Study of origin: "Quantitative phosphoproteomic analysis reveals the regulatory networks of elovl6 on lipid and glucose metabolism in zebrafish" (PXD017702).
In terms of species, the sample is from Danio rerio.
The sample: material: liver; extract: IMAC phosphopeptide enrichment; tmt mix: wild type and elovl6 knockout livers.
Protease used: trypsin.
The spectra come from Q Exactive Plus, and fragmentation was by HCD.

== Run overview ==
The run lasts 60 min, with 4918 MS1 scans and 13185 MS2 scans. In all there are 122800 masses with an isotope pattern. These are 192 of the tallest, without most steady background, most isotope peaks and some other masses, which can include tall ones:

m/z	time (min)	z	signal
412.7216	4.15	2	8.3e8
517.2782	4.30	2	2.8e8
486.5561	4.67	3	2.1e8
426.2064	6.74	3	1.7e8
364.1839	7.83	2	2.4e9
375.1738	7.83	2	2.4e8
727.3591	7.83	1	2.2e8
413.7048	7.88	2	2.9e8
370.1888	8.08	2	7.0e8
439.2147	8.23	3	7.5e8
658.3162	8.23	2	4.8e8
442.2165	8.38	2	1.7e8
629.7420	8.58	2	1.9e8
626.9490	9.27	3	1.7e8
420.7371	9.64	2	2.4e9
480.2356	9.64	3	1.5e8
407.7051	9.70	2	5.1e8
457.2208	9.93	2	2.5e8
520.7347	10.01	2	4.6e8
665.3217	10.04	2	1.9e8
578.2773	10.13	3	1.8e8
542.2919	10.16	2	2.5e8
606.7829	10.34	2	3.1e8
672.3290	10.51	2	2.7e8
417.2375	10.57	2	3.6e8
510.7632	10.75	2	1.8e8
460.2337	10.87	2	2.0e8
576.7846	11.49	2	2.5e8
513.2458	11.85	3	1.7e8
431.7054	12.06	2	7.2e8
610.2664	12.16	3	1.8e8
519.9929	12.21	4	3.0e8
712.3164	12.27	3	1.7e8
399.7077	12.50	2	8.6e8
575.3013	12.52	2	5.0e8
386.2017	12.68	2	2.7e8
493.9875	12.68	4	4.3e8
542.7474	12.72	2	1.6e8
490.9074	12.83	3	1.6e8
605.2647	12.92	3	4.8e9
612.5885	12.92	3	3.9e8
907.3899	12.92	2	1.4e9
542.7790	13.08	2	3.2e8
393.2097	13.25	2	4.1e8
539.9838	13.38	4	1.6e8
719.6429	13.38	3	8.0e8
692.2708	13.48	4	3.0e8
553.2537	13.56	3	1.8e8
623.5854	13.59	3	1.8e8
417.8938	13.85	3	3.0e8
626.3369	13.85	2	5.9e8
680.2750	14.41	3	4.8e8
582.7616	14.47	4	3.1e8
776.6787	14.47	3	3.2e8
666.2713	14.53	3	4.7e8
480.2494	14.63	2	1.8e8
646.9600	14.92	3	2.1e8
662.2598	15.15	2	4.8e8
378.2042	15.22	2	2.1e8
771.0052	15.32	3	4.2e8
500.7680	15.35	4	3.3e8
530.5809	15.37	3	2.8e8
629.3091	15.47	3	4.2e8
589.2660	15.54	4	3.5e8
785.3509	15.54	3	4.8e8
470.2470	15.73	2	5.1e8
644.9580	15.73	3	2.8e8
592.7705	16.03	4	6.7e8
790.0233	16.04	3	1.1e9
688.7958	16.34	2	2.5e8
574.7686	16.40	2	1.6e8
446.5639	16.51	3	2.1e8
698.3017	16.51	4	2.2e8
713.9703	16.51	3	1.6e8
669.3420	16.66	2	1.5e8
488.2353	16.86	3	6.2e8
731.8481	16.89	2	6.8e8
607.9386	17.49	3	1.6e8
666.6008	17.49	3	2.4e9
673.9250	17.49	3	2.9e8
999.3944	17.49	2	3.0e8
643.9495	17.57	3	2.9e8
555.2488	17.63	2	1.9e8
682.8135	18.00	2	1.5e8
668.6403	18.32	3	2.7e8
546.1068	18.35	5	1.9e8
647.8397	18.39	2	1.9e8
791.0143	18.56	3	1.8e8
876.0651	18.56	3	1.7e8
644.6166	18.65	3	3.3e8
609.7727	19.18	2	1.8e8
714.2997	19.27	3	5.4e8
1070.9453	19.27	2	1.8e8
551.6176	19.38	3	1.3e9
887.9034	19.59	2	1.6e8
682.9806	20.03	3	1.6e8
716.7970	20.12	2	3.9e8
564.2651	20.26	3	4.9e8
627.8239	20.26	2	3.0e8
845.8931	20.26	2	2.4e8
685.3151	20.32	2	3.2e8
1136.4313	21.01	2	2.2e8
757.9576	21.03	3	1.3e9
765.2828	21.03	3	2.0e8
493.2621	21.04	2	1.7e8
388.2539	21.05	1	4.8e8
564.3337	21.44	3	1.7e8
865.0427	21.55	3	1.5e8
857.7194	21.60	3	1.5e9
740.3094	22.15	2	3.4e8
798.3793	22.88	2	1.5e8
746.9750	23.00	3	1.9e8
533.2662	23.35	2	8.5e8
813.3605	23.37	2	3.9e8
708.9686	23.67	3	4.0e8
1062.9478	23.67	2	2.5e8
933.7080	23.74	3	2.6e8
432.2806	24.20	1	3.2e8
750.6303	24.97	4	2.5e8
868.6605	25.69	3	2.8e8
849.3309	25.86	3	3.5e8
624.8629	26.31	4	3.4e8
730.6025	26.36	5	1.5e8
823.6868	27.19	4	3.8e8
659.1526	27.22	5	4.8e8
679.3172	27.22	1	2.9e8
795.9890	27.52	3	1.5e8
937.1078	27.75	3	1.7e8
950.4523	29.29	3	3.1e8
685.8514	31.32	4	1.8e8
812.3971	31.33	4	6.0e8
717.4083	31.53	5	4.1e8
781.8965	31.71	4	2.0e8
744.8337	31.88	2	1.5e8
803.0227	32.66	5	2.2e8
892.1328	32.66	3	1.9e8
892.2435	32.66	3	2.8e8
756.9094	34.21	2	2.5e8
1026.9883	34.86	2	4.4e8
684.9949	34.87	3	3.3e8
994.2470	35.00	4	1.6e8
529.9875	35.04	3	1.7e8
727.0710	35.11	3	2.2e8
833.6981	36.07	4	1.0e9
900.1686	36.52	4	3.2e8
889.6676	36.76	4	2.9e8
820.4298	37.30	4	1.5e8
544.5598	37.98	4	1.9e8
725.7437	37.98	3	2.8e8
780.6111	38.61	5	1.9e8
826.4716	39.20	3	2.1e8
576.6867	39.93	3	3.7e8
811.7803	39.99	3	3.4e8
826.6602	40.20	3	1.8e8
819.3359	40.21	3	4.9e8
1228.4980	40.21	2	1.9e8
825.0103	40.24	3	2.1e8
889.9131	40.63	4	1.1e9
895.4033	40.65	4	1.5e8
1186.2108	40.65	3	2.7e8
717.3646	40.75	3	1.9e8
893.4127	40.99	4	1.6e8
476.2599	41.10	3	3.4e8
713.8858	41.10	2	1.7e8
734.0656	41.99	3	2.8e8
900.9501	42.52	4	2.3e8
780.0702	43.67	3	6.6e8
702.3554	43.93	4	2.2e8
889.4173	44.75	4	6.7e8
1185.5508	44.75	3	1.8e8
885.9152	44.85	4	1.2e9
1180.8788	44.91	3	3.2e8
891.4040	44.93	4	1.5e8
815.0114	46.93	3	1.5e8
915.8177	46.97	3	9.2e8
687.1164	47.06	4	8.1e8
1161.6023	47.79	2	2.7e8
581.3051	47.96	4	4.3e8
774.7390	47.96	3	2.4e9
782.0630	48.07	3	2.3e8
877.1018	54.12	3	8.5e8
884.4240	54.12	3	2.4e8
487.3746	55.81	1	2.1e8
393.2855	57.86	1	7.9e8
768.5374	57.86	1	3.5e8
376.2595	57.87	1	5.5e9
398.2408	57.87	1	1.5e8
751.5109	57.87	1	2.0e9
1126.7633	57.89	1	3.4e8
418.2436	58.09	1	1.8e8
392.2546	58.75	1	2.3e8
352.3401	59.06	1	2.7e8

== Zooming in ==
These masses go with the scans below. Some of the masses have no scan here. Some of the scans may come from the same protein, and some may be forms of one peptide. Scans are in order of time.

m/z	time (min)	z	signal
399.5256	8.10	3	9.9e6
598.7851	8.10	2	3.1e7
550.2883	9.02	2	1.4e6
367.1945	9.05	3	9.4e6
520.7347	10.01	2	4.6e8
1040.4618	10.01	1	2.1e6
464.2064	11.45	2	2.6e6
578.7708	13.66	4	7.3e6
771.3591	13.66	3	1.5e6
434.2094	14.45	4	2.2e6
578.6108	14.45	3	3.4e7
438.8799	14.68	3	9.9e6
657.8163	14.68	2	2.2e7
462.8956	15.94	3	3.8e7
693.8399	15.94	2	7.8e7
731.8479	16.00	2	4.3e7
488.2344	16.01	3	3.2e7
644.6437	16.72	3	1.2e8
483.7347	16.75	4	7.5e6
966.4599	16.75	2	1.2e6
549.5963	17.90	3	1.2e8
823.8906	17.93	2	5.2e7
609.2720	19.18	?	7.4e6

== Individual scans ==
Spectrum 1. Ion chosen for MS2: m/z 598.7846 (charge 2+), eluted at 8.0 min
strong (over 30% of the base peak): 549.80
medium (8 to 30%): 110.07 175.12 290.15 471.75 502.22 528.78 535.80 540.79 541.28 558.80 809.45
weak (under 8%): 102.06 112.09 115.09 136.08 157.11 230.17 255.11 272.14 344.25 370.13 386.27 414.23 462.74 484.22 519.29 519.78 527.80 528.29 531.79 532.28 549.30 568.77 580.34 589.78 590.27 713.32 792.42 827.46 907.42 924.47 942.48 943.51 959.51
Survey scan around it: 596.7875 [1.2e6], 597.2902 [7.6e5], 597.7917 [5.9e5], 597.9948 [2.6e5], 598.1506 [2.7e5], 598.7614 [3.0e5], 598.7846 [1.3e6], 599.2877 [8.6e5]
Peak assignments: 112.09 (immonium R-NH3), 157.11 (y1-H2O), 175.12 (y1), 230.17 (cleaved tag), 272.14 (y2-H2O), 290.15 (y2), 386.27 (b1), 462.74 (b7-H3PO4²⁺), 484.22 (y4-H2O), 502.22 (y4), 549.80 (precursor-H3PO4²⁺), 589.78 (precursor-H2O²⁺), 590.27 (precursor-NH3²⁺), 713.32 (y7-H3PO4), 809.45 (b6-H3PO4), 907.42 (b6), 924.47 (b7-H3PO4)
Top candidate: (+229.16)-RAAS(+79.97)PDDR
Match probability: 0.99
Competing matches: none
From: Tight junction protein ZO-2a isoform X1 (tjp2a, A0A8M3B637)

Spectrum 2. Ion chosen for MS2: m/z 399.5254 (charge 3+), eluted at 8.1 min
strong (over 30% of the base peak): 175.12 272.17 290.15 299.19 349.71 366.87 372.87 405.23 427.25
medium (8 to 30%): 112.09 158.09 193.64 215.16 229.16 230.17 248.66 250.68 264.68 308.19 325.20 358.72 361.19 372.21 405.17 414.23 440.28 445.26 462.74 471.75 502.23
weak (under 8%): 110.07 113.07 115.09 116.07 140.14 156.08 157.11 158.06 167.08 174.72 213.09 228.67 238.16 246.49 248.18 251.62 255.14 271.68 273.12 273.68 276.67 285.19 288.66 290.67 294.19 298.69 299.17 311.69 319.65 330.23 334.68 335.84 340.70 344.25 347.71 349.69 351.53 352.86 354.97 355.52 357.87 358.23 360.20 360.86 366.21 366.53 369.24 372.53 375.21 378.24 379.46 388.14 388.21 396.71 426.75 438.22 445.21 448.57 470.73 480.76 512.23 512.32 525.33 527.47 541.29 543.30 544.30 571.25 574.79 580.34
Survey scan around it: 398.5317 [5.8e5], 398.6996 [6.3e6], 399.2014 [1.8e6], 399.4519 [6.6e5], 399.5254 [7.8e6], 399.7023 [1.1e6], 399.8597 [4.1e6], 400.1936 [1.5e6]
Same neutral mass as scan 1, in a different charge state and at about the same time. Recurring here: scan 1's y1, y2 and y4.
Peak assignments: 112.09 (immonium R-NH3), 157.11 (y1-H2O), 158.09 (y1-NH3), 175.12 (y1), 193.64 (b1²⁺), 213.09 (internal PD), 229.16 (b2²⁺), 230.17 (cleaved tag), 251.62 (y4²⁺), 264.68 (b3²⁺), 273.12 (y2-NH3), 290.15 (y2), 299.19 (b4-H3PO4²⁺), 347.71 (b5-H3PO4²⁺), 366.87 (precursor-H3PO4³⁺), 388.14 (y3-NH3), 405.17 (y3), 405.23 (b6-H3PO4²⁺), 440.28 (b2-NH3), 445.21 (b6-H2O²⁺), 462.74 (b7-H3PO4²⁺), 502.23 (y4), 571.25 (y5-H3PO4)
Top candidate: (+229.16)-RAAS(+79.97)PDDR
Match probability: 0.99
Competing matches: none
From: Tight junction protein ZO-2a isoform X1 (tjp2a, A0A8M3B637)

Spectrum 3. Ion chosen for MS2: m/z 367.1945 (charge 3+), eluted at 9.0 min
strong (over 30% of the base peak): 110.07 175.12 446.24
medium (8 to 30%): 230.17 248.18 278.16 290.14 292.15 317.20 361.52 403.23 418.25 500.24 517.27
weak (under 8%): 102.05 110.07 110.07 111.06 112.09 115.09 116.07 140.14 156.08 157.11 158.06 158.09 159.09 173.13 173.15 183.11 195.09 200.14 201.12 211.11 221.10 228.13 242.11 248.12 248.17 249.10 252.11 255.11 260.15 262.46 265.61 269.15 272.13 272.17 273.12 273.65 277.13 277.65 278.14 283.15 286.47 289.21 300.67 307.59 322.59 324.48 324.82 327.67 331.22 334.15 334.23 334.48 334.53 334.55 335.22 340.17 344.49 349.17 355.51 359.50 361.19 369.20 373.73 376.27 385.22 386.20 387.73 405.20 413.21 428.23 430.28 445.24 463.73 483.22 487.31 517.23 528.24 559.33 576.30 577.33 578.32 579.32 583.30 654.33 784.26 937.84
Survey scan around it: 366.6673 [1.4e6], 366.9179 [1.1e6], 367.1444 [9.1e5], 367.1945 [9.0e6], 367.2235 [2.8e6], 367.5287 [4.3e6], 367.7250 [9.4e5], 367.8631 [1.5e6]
Peak assignments: 102.05 (immonium E), 110.07 (immonium H), 112.09 (immonium R-NH3), 157.11 (y1-H2O), 158.09 (y1-NH3), 175.12 (y1), 200.14 (internal NL-CO), 228.13 (internal NL), 230.17 (cleaved tag), 252.11 (internal HN), 272.13 (y2-H2O), 273.12 (y2-NH3), 283.15 (b3-H2O²⁺), 289.21 (a1), 290.14 (y2), 292.15 (b3²⁺), 317.20 (b1), 327.67 (y5²⁺), 340.17 (b4-H2O²⁺), 349.17 (b4²⁺), 361.19 (precursor-H2O³⁺), 361.52 (precursor-NH3³⁺), 385.22 (y3-H2O), 386.20 (y3-NH3), 403.23 (y3), 418.25 (a2), 428.23 (b2-H2O), 446.24 (b2), 500.24 (y4-NH3), 517.27 (y4), 583.30 (b3), 654.33 (y5)
Top candidate: (+229.16)-SEHNLDR
Match probability: 0.99
Competing matches: none
From: Tight junction protein ZO-2a isoform X1 (tjp2a, A0A8M3B637)

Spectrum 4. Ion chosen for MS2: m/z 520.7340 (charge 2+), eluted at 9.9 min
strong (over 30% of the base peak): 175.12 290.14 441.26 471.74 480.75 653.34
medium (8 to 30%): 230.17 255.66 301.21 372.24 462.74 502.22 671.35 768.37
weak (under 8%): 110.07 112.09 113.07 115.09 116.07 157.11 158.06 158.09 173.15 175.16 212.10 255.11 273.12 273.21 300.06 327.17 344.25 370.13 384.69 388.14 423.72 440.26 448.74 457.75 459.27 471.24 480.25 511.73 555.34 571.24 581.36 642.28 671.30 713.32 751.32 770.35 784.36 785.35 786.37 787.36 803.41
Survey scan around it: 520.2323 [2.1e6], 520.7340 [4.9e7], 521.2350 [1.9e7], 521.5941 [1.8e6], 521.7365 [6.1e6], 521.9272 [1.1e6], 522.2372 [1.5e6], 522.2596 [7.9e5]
Compared with scan 2, this peptide measures about 156.10 Da lighter. Recurring here: that scan's y1, y2 and y4.
Peak assignments: 112.09 (immonium R-NH3), 157.11 (y1-H2O), 158.09 (y1-NH3), 175.12 (y1), 230.17 (cleaved tag), 273.12 (y2-NH3), 273.21 (a1), 290.14 (y2), 301.21 (b1), 344.25 (a2), 372.24 (b2), 388.14 (y3-NH3), 441.26 (b3-H3PO4), 471.74 (precursor-H3PO4²⁺), 502.22 (y4), 511.73 (precursor-H2O²⁺), 571.24 (y5-H3PO4), 642.28 (y6-H3PO4), 653.34 (b5-H3PO4), 751.32 (b5), 768.37 (b6-H3PO4)
Top candidate: (+229.16)-AAS(+79.97)PDDR
Match probability: 0.99
Competing matches: none
From: Tight junction protein ZO-2a isoform X1 (tjp2a, A0A8M3B637)

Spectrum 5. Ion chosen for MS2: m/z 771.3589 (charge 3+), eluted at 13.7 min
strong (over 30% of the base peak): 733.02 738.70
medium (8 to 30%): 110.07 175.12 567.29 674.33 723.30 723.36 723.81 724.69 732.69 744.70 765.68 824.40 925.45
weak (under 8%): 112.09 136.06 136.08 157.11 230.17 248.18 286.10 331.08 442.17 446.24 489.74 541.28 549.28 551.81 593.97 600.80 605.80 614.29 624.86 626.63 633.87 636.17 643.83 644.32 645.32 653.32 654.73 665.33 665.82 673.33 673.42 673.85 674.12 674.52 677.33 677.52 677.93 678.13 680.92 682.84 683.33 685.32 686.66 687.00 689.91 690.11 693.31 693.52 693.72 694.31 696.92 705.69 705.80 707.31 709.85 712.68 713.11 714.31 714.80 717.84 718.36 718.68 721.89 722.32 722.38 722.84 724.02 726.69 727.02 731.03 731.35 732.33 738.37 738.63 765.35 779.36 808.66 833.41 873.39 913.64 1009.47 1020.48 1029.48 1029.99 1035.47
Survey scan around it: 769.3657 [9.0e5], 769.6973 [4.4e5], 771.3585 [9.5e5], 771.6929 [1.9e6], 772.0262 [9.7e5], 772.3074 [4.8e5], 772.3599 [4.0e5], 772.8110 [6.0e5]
Peak assignments: 110.07 (immonium H), 112.09 (immonium R-NH3), 136.08 (immonium Y), 157.11 (y1-H2O), 175.12 (y1), 230.17 (cleaved tag), 446.24 (b2), 541.28 (b7²⁺), 549.28 (y4-H2O), 567.29 (y4), 605.80 (b8²⁺), 645.32 (y10-H3PO4²⁺), 694.31 (y10²⁺), 718.36 (b10-H3PO4²⁺), 738.70 (precursor-H3PO4³⁺), 765.35 (precursor-H2O³⁺), 765.68 (precursor-NH3³⁺), 779.36 (y6), 824.40 (b12-H3PO4²⁺), 873.39 (b12²⁺), 925.45 (b6), 1020.48 (b15-H3PO4²⁺)
Top candidate: (+229.16)-SEHNLDRERS(+79.97)PDTQYR
Match probability: 0.90
Competing matches: none
From: Tight junction protein ZO-2a isoform X1 (tjp2a, A0A8M3B637)

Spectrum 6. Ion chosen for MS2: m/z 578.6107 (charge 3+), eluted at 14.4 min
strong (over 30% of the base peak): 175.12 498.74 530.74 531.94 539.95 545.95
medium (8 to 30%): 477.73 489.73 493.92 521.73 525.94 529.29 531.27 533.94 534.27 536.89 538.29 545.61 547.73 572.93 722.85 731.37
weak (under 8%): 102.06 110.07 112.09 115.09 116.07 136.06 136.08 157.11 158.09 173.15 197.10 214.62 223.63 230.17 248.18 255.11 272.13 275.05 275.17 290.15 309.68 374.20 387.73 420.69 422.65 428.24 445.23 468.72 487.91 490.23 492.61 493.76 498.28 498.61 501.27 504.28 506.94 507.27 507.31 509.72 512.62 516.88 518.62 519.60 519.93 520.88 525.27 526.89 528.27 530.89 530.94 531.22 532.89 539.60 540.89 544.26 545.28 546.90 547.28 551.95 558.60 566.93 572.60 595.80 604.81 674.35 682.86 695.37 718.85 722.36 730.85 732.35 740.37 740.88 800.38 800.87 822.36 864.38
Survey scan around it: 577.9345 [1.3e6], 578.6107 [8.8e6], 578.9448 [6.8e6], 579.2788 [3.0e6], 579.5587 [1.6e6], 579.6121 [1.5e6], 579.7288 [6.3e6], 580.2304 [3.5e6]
Peak assignments: 102.06 (immonium E), 112.09 (immonium R-NH3), 136.08 (immonium Y), 157.11 (y1-H2O), 158.09 (y1-NH3), 175.12 (y1), 214.62 (y3-H2O²⁺), 223.63 (y3²⁺), 230.17 (cleaved tag), 272.13 (y2-H2O), 275.17 (b2²⁺), 290.15 (y2), 309.68 (b3-H3PO4²⁺), 374.20 (b4-H3PO4²⁺), 428.24 (y3-H2O), 445.23 (y7²⁺), 521.73 (b6-H2O²⁺), 530.74 (b6²⁺), 538.29 (b7-H3PO4²⁺), 545.95 (precursor-H3PO4³⁺), 572.60 (precursor-H2O³⁺), 572.93 (precursor-NH3³⁺), 595.80 (b8-H3PO4²⁺), 731.37 (b10-H3PO4²⁺)
Top candidate: (+229.16)-YRS(+79.97)ENTLDRDR
Match probability: 0.98
Competing matches: none
From: Tight junction protein ZO-2a isoform X1 (tjp2a, A0A8M3B637)

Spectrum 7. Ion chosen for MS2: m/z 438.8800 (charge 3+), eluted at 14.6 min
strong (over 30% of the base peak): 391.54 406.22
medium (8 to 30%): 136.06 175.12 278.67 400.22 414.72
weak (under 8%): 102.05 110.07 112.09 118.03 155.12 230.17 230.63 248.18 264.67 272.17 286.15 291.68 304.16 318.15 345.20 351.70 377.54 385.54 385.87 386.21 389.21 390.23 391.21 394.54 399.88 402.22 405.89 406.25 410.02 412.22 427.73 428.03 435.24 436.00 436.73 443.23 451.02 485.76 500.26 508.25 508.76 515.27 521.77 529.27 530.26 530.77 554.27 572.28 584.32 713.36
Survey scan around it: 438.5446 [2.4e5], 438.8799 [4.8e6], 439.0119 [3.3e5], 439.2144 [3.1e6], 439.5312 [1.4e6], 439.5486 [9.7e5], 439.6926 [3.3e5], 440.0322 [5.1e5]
Peak assignments: 102.05 (immonium E), 112.09 (immonium R-NH3), 175.12 (y1), 230.17 (cleaved tag), 230.63 (y3²⁺), 286.15 (y2-H2O), 304.16 (y2), 345.20 (b1), 351.70 (y5²⁺), 386.21 (y6-H3PO4²⁺), 406.22 (precursor-H3PO4³⁺), 436.73 (y7-H3PO4²⁺), 443.23 (y3-NH3), 515.27 (b3-H3PO4), 521.77 (b7-H3PO4²⁺), 572.28 (y4-NH3)
Top candidate: (+229.16)-DTS(+79.97)LERER
Match probability: 0.90
Competing matches: (+229.16)-DT(+79.97)SLERER - 0.10
The fragments leave the site open.
From: Tight junction protein ZO-2a isoform X1 (tjp2a, A0A8M3B637)

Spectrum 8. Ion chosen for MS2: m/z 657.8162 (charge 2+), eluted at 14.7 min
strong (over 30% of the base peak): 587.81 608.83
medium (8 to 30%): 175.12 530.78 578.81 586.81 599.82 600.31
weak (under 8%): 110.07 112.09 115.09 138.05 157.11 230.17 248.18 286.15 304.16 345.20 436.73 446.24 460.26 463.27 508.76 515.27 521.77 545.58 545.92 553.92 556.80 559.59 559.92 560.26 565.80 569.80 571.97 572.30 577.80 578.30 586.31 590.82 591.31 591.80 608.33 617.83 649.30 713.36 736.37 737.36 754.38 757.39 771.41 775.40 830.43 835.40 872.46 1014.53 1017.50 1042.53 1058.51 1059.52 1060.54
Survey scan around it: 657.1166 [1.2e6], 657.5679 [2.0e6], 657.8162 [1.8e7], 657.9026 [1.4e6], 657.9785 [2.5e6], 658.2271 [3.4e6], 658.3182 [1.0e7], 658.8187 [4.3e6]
Same neutral mass as scan 7, in a different charge state and at about the same time. The peaks in common include scan 7's b1, y1 and y2.
Peak assignments: 112.09 (immonium R-NH3), 157.11 (y1-H2O), 175.12 (y1), 230.17 (cleaved tag), 286.15 (y2-H2O), 304.16 (y2), 345.20 (b1), 436.73 (y7-H3PO4²⁺), 446.24 (b2), 460.26 (y3), 515.27 (b3-H3PO4), 521.77 (b7-H3PO4²⁺), 608.83 (precursor-H3PO4²⁺), 649.30 (precursor-NH3²⁺), 757.39 (b5-H3PO4), 771.41 (y6-H3PO4), 872.46 (y7-H3PO4), 1042.53 (b7-H3PO4)
Top candidate: (+229.16)-DTS(+79.97)LERER
Match probability: 0.98
Competing matches: none
From: Tight junction protein ZO-2a isoform X1 (tjp2a, A0A8M3B637)

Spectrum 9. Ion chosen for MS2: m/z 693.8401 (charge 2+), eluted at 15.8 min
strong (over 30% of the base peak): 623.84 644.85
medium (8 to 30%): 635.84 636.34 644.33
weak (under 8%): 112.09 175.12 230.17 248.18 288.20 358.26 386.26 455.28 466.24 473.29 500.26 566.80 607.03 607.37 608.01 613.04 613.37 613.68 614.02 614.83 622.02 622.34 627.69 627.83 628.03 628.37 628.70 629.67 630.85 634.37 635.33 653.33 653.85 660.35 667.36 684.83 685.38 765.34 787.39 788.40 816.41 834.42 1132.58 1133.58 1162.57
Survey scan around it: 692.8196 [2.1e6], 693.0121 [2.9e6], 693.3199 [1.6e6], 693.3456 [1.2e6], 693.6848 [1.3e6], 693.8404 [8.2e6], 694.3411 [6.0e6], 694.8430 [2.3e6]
Peak assignments: 112.09 (immonium R-NH3), 175.12 (y1), 230.17 (cleaved tag), 358.26 (a2), 386.26 (b2), 455.28 (b3-H3PO4), 466.24 (y3), 622.34 (y4), 644.85 (precursor-H3PO4²⁺), 667.36 (b5-H3PO4), 684.83 (precursor-H2O²⁺), 765.34 (b5), 816.41 (y6-H2O), 834.42 (y6)
Top candidate: (+229.16)-GVS(+79.97)PDRQYR
Match probability: 0.99
Competing matches: none
From: Tight junction protein ZO-2a isoform X1 (tjp2a, A0A8M3B637)

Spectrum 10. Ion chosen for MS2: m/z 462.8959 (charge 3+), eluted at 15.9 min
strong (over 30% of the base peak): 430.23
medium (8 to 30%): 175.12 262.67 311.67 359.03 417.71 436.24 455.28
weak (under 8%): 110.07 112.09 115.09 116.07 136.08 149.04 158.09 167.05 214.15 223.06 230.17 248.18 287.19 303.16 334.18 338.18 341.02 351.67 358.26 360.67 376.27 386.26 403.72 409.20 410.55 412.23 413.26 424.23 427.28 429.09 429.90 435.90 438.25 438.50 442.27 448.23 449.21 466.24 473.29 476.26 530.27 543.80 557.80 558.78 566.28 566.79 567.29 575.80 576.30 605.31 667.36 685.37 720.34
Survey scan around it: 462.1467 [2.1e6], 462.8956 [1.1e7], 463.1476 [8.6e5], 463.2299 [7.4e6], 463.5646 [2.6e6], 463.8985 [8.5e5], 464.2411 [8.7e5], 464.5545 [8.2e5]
The same neutral mass as scan 9, at another charge and at about the same time. Shared peaks include that scan's b2, y1 and y3.
Peak assignments: 112.09 (immonium R-NH3), 136.08 (immonium Y), 158.09 (y1-NH3), 175.12 (y1), 230.17 (cleaved tag), 287.19 (b1), 303.16 (y4-NH3²⁺), 311.67 (y4²⁺), 338.18 (y2), 358.26 (a2), 360.67 (y5-NH3²⁺), 386.26 (b2), 409.20 (y6-NH3²⁺), 412.23 (b6-H3PO4²⁺), 417.71 (y6²⁺), 430.23 (precursor-H3PO4³⁺), 448.23 (y3-H2O), 449.21 (y3-NH3), 455.28 (b3-H3PO4), 466.24 (y3), 476.26 (b7-H3PO4²⁺), 557.80 (b8-H3PO4²⁺), 605.31 (y4-NH3), 667.36 (b5-H3PO4), 720.34 (y5-NH3)
Top candidate: (+229.16)-GVS(+79.97)PDRQYR
Match probability: 0.99
Competing matches: none
From: Tight junction protein ZO-2a isoform X1 (tjp2a, A0A8M3B637)

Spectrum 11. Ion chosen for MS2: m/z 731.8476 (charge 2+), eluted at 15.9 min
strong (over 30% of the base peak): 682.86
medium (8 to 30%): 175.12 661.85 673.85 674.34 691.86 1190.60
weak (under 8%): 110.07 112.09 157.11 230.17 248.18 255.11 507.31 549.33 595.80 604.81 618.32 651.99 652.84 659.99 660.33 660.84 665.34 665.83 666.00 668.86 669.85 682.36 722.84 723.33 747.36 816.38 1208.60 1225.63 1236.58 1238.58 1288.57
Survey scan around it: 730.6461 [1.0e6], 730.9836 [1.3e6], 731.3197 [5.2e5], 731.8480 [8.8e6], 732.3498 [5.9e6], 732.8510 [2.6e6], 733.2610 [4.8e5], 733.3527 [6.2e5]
Peak assignments: 112.09 (immonium R-NH3), 157.11 (y1-H2O), 175.12 (y1), 230.17 (cleaved tag), 549.33 (b2), 595.80 (b8-H3PO4²⁺), 618.32 (y5), 682.86 (precursor-H3PO4²⁺), 722.84 (precursor-H2O²⁺), 723.33 (precursor-NH3²⁺), 747.36 (y6), 816.38 (y7-H3PO4), 1190.60 (b8-H3PO4), 1288.57 (b8)
Top candidate: (+229.16)-YRS(+79.97)ENTLDR
Match probability: 0.99
Competing matches: none
From: Tight junction protein ZO-2a isoform X1 (tjp2a, A0A8M3B637)

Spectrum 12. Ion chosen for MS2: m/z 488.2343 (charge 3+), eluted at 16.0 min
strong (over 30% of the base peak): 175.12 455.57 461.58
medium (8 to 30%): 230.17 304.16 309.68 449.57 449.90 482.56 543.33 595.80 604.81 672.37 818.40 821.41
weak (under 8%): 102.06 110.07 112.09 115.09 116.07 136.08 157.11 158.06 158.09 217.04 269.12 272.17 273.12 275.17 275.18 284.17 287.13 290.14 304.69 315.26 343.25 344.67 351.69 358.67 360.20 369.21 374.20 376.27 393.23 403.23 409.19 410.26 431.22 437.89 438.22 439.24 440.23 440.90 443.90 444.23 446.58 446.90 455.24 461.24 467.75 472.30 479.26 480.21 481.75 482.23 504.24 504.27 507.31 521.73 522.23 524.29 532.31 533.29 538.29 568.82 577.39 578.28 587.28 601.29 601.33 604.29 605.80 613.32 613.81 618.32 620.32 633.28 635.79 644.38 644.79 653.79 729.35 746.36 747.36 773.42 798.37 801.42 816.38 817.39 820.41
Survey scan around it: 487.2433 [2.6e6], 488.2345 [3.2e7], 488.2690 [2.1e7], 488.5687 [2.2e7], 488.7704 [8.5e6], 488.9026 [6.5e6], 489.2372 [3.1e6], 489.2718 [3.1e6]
The same neutral mass as scan 11, at another charge and at about the same time. The peaks in common include that scan's y1, y5 and y6.
Peak assignments: 102.06 (immonium E), 112.09 (immonium R-NH3), 136.08 (immonium Y), 157.11 (y1-H2O), 158.09 (y1-NH3), 175.12 (y1), 230.17 (cleaved tag), 273.12 (y2-NH3), 275.17 (b2²⁺), 290.14 (y2), 309.68 (b3-H3PO4²⁺), 358.67 (b3²⁺), 374.20 (b4-H3PO4²⁺), 393.23 (b1), 403.23 (y3), 431.22 (b5-H3PO4²⁺), 455.57 (precursor-H3PO4³⁺), 480.21 (b5²⁺), 481.75 (b6-H3PO4²⁺), 482.23 (precursor-H2O³⁺), 482.56 (precursor-NH3³⁺), 504.27 (y4), 521.73 (b6-H2O²⁺), 522.23 (b6-H2O²⁺ M+1), 532.31 (b2-NH3), 538.29 (b7-H3PO4²⁺), 595.80 (b8-H3PO4²⁺), 601.29 (y5-NH3), 618.32 (y5), 635.79 (b8-H2O²⁺), 644.79 (b8²⁺), 729.35 (y6-H2O), 747.36 (y6), 816.38 (y7-H3PO4)
Top candidate: (+229.16)-YRS(+79.97)ENTLDR
Match probability: 0.99
Competing matches: none
From: Tight junction protein ZO-2a isoform X1 (tjp2a, A0A8M3B637)

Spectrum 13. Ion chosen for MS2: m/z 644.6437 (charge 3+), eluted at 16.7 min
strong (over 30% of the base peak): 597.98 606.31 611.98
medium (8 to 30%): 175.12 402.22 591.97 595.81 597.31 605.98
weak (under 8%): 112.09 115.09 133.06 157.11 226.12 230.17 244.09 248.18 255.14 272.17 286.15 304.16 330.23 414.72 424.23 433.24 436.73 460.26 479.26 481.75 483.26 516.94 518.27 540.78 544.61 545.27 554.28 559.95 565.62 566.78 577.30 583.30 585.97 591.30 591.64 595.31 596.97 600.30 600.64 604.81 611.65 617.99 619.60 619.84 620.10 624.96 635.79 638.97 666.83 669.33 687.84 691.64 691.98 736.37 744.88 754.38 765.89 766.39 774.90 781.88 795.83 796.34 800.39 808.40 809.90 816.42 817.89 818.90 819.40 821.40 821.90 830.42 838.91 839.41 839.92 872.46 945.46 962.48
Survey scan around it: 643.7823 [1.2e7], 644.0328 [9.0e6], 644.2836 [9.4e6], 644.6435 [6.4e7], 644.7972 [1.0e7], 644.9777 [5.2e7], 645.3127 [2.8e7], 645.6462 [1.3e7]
Relative to scan 7, the neutral mass is about 617.29 Da heavier. Shared peaks include scan 7's y1 and y2. Shifted by that mass: scan 7's b1 to 962.48 (b6 here).
Peak assignments: 112.09 (immonium R-NH3), 157.11 (y1-H2O), 175.12 (y1), 230.17 (cleaved tag), 286.15 (y2-H2O), 304.16 (y2), 424.23 (b5²⁺), 436.73 (y7-H3PO4²⁺), 460.26 (y3), 481.75 (b6²⁺), 566.78 (b8-H3PO4²⁺), 611.98 (precursor-H3PO4³⁺), 638.97 (precursor-NH3³⁺), 687.84 (b10-H3PO4²⁺), 765.89 (b11-H3PO4²⁺), 766.39 (b11-H3PO4²⁺ M+1), 830.42 (b12-H3PO4²⁺), 872.46 (y7-H3PO4), 945.46 (b6-NH3), 962.48 (b6)
Top candidate: (+229.16)-SYPNRDTS(+79.97)LERER
Match probability: 0.75
Competing matches: (+229.16)-SYPNRDT(+79.97)SLERER - 0.20
The fragments leave the site open.
From: Tight junction protein ZO-2a isoform X1 (tjp2a, A0A8M3B637)

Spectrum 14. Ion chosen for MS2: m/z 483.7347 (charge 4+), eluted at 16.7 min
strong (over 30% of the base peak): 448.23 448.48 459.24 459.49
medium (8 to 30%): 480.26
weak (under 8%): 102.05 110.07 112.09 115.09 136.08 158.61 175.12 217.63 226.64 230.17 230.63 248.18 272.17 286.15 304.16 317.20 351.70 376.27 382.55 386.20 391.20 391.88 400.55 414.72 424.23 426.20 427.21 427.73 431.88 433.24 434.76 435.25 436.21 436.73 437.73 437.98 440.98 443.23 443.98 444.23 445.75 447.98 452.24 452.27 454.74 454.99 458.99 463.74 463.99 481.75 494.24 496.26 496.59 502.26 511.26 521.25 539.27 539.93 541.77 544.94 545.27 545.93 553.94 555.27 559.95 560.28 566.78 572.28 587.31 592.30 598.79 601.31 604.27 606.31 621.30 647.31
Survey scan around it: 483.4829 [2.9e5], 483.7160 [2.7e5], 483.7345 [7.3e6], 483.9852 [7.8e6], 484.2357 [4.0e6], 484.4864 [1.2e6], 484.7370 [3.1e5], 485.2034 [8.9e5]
Relative to scan 7, the neutral mass is about 617.29 Da heavier. Recurring here: scan 7's y1, y2, y3²⁺ and y5²⁺.
Peak assignments: 102.05 (immonium E), 112.09 (immonium R-NH3), 136.08 (immonium Y), 175.12 (y1), 230.17 (cleaved tag), 230.63 (y3²⁺), 286.15 (y2-H2O), 304.16 (y2), 317.20 (b1), 351.70 (y5²⁺), 386.20 (y6-H3PO4²⁺), 424.23 (b5²⁺), 436.73 (y7-H3PO4²⁺), 443.23 (y3-NH3), 452.27 (a2), 459.24 (precursor-H3PO4⁴⁺), 459.49 (precursor-H3PO4⁴⁺ M+1), 480.26 (b2), 481.75 (b6²⁺), 494.24 (y8-H3PO4²⁺), 566.78 (b8-H3PO4²⁺), 572.28 (y4-NH3)
Top candidate: (+229.16)-SYPNRDTS(+79.97)LERER
Match probability: 0.85
Competing matches: (+229.16)-SYPNRDT(+79.97)SLERER - 0.15
The fragments leave the site open.
From: Tight junction protein ZO-2a isoform X1 (tjp2a, A0A8M3B637)

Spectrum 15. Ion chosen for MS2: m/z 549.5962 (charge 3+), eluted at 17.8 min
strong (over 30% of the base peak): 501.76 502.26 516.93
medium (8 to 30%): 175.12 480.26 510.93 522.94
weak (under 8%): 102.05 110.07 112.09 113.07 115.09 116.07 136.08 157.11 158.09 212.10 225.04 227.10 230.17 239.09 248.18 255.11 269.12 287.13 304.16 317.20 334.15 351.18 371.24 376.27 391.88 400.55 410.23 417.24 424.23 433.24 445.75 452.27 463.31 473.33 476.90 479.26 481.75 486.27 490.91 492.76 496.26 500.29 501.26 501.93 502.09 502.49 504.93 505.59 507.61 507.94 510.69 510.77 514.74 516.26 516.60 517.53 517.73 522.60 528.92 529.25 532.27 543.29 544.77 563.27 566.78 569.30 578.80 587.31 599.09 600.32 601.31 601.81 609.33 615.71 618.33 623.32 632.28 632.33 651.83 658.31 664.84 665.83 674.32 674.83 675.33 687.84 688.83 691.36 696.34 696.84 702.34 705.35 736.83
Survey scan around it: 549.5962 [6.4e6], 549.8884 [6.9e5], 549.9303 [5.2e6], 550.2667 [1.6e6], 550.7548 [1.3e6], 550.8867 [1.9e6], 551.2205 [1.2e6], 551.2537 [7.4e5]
Against scan 14, this peptide measures about 285.14 Da lighter. The peaks in common include scan 14's b1, b2, b5²⁺, b6²⁺, y1 and y2.
Peak assignments: 102.05 (immonium E), 112.09 (immonium R-NH3), 136.08 (immonium Y), 157.11 (y1-H2O), 158.09 (y1-NH3), 175.12 (y1), 230.17 (cleaved tag), 287.13 (y2-NH3), 304.16 (y2), 317.20 (b1), 417.24 (y3), 424.23 (b5²⁺), 452.27 (a2), 480.26 (b2), 481.75 (b6²⁺), 486.27 (y4-H3PO4), 516.93 (precursor-H3PO4³⁺), 532.27 (b7²⁺), 566.78 (b8-H3PO4²⁺), 587.31 (y5-H3PO4), 623.32 (b9-H3PO4²⁺), 687.84 (b10-H3PO4²⁺), 691.36 (b4), 702.34 (y6-H3PO4), 736.83 (b10²⁺)
Top candidate: (+229.16)-SYPNRDTS(+79.97)LER
Match probability: 0.95
Competing matches: none
From: Tight junction protein ZO-2a isoform X1 (tjp2a, A0A8M3B637)

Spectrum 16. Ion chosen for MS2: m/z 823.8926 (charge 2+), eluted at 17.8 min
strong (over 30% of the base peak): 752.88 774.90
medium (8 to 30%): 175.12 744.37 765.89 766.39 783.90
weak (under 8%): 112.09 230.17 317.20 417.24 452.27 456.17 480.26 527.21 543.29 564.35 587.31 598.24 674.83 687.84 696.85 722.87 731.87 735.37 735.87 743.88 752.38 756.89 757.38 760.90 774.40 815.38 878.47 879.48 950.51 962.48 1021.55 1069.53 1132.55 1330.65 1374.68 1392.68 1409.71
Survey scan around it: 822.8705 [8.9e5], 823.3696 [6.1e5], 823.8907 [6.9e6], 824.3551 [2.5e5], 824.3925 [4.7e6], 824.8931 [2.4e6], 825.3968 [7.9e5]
Same neutral mass as scan 15, at another charge and at about the same time. Shared peaks include scan 15's b1, b2, y1 and y3.
Peak assignments: 112.09 (immonium R-NH3), 175.12 (y1), 230.17 (cleaved tag), 317.20 (b1), 417.24 (y3), 452.27 (a2), 480.26 (b2), 587.31 (y5-H3PO4), 687.84 (b10-H3PO4²⁺), 774.90 (precursor-H3PO4²⁺), 815.38 (precursor-NH3²⁺), 962.48 (b6), 1069.53 (y9-H3PO4), 1132.55 (b8-H3PO4), 1374.68 (b10-H3PO4)
Top candidate: (+229.16)-SYPNRDTS(+79.97)LER
Match probability: 0.80
Competing matches: (+229.16)-SYPNRDT(+79.97)SLER - 0.20
The fragments leave the site open.
From: Tight junction protein ZO-2a isoform X1 (tjp2a, A0A8M3B637)

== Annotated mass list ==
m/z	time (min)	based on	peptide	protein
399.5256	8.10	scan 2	(+229.16)-RAAS(+79.97)PDDR	tjp2a
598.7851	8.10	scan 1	(+229.16)-RAAS(+79.97)PDDR	tjp2a
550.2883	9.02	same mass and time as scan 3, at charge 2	(+229.16)-SEHNLDR	tjp2a
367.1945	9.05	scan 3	(+229.16)-SEHNLDR	tjp2a
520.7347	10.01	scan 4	(+229.16)-AAS(+79.97)PDDR	tjp2a
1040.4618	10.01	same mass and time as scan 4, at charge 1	(+229.16)-AAS(+79.97)PDDR	tjp2a
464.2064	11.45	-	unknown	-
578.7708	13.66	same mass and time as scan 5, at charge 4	(+229.16)-SEHNLDRERS(+79.97)PDTQYR	tjp2a
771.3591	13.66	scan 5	(+229.16)-SEHNLDRERS(+79.97)PDTQYR	tjp2a
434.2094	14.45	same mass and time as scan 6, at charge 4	(+229.16)-YRS(+79.97)ENTLDRDR	tjp2a
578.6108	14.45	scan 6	(+229.16)-YRS(+79.97)ENTLDRDR	tjp2a
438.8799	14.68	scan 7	(+229.16)-DTS(+79.97)LERER (site uncertain)	tjp2a
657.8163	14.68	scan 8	(+229.16)-DTS(+79.97)LERER	tjp2a
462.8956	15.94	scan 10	(+229.16)-GVS(+79.97)PDRQYR	tjp2a
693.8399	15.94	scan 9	(+229.16)-GVS(+79.97)PDRQYR	tjp2a
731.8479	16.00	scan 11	(+229.16)-YRS(+79.97)ENTLDR	tjp2a
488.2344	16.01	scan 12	(+229.16)-YRS(+79.97)ENTLDR	tjp2a
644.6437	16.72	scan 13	(+229.16)-SYPNRDTS(+79.97)LERER (site uncertain)	tjp2a
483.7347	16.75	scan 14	(+229.16)-SYPNRDTS(+79.97)LERER (site uncertain)	tjp2a
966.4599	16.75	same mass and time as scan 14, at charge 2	(+229.16)-SYPNRDTS(+79.97)LERER (site uncertain)	tjp2a
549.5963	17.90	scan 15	(+229.16)-SYPNRDTS(+79.97)LER	tjp2a
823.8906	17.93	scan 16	(+229.16)-SYPNRDTS(+79.97)LER (site uncertain)	tjp2a
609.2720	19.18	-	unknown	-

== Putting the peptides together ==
- Scans 1, 2, 3, 4, 5, 6, 7, 8, 9, 10, 11, 12, 13, 14, 15 and 16: 10 peptides of Tight junction protein ZO-2a isoform X1 (tjp2a, A0A8M3B637). These scans cover residues 188-195, 219-231, 253-261, 280-290 and 316-331 of its 1280 residues.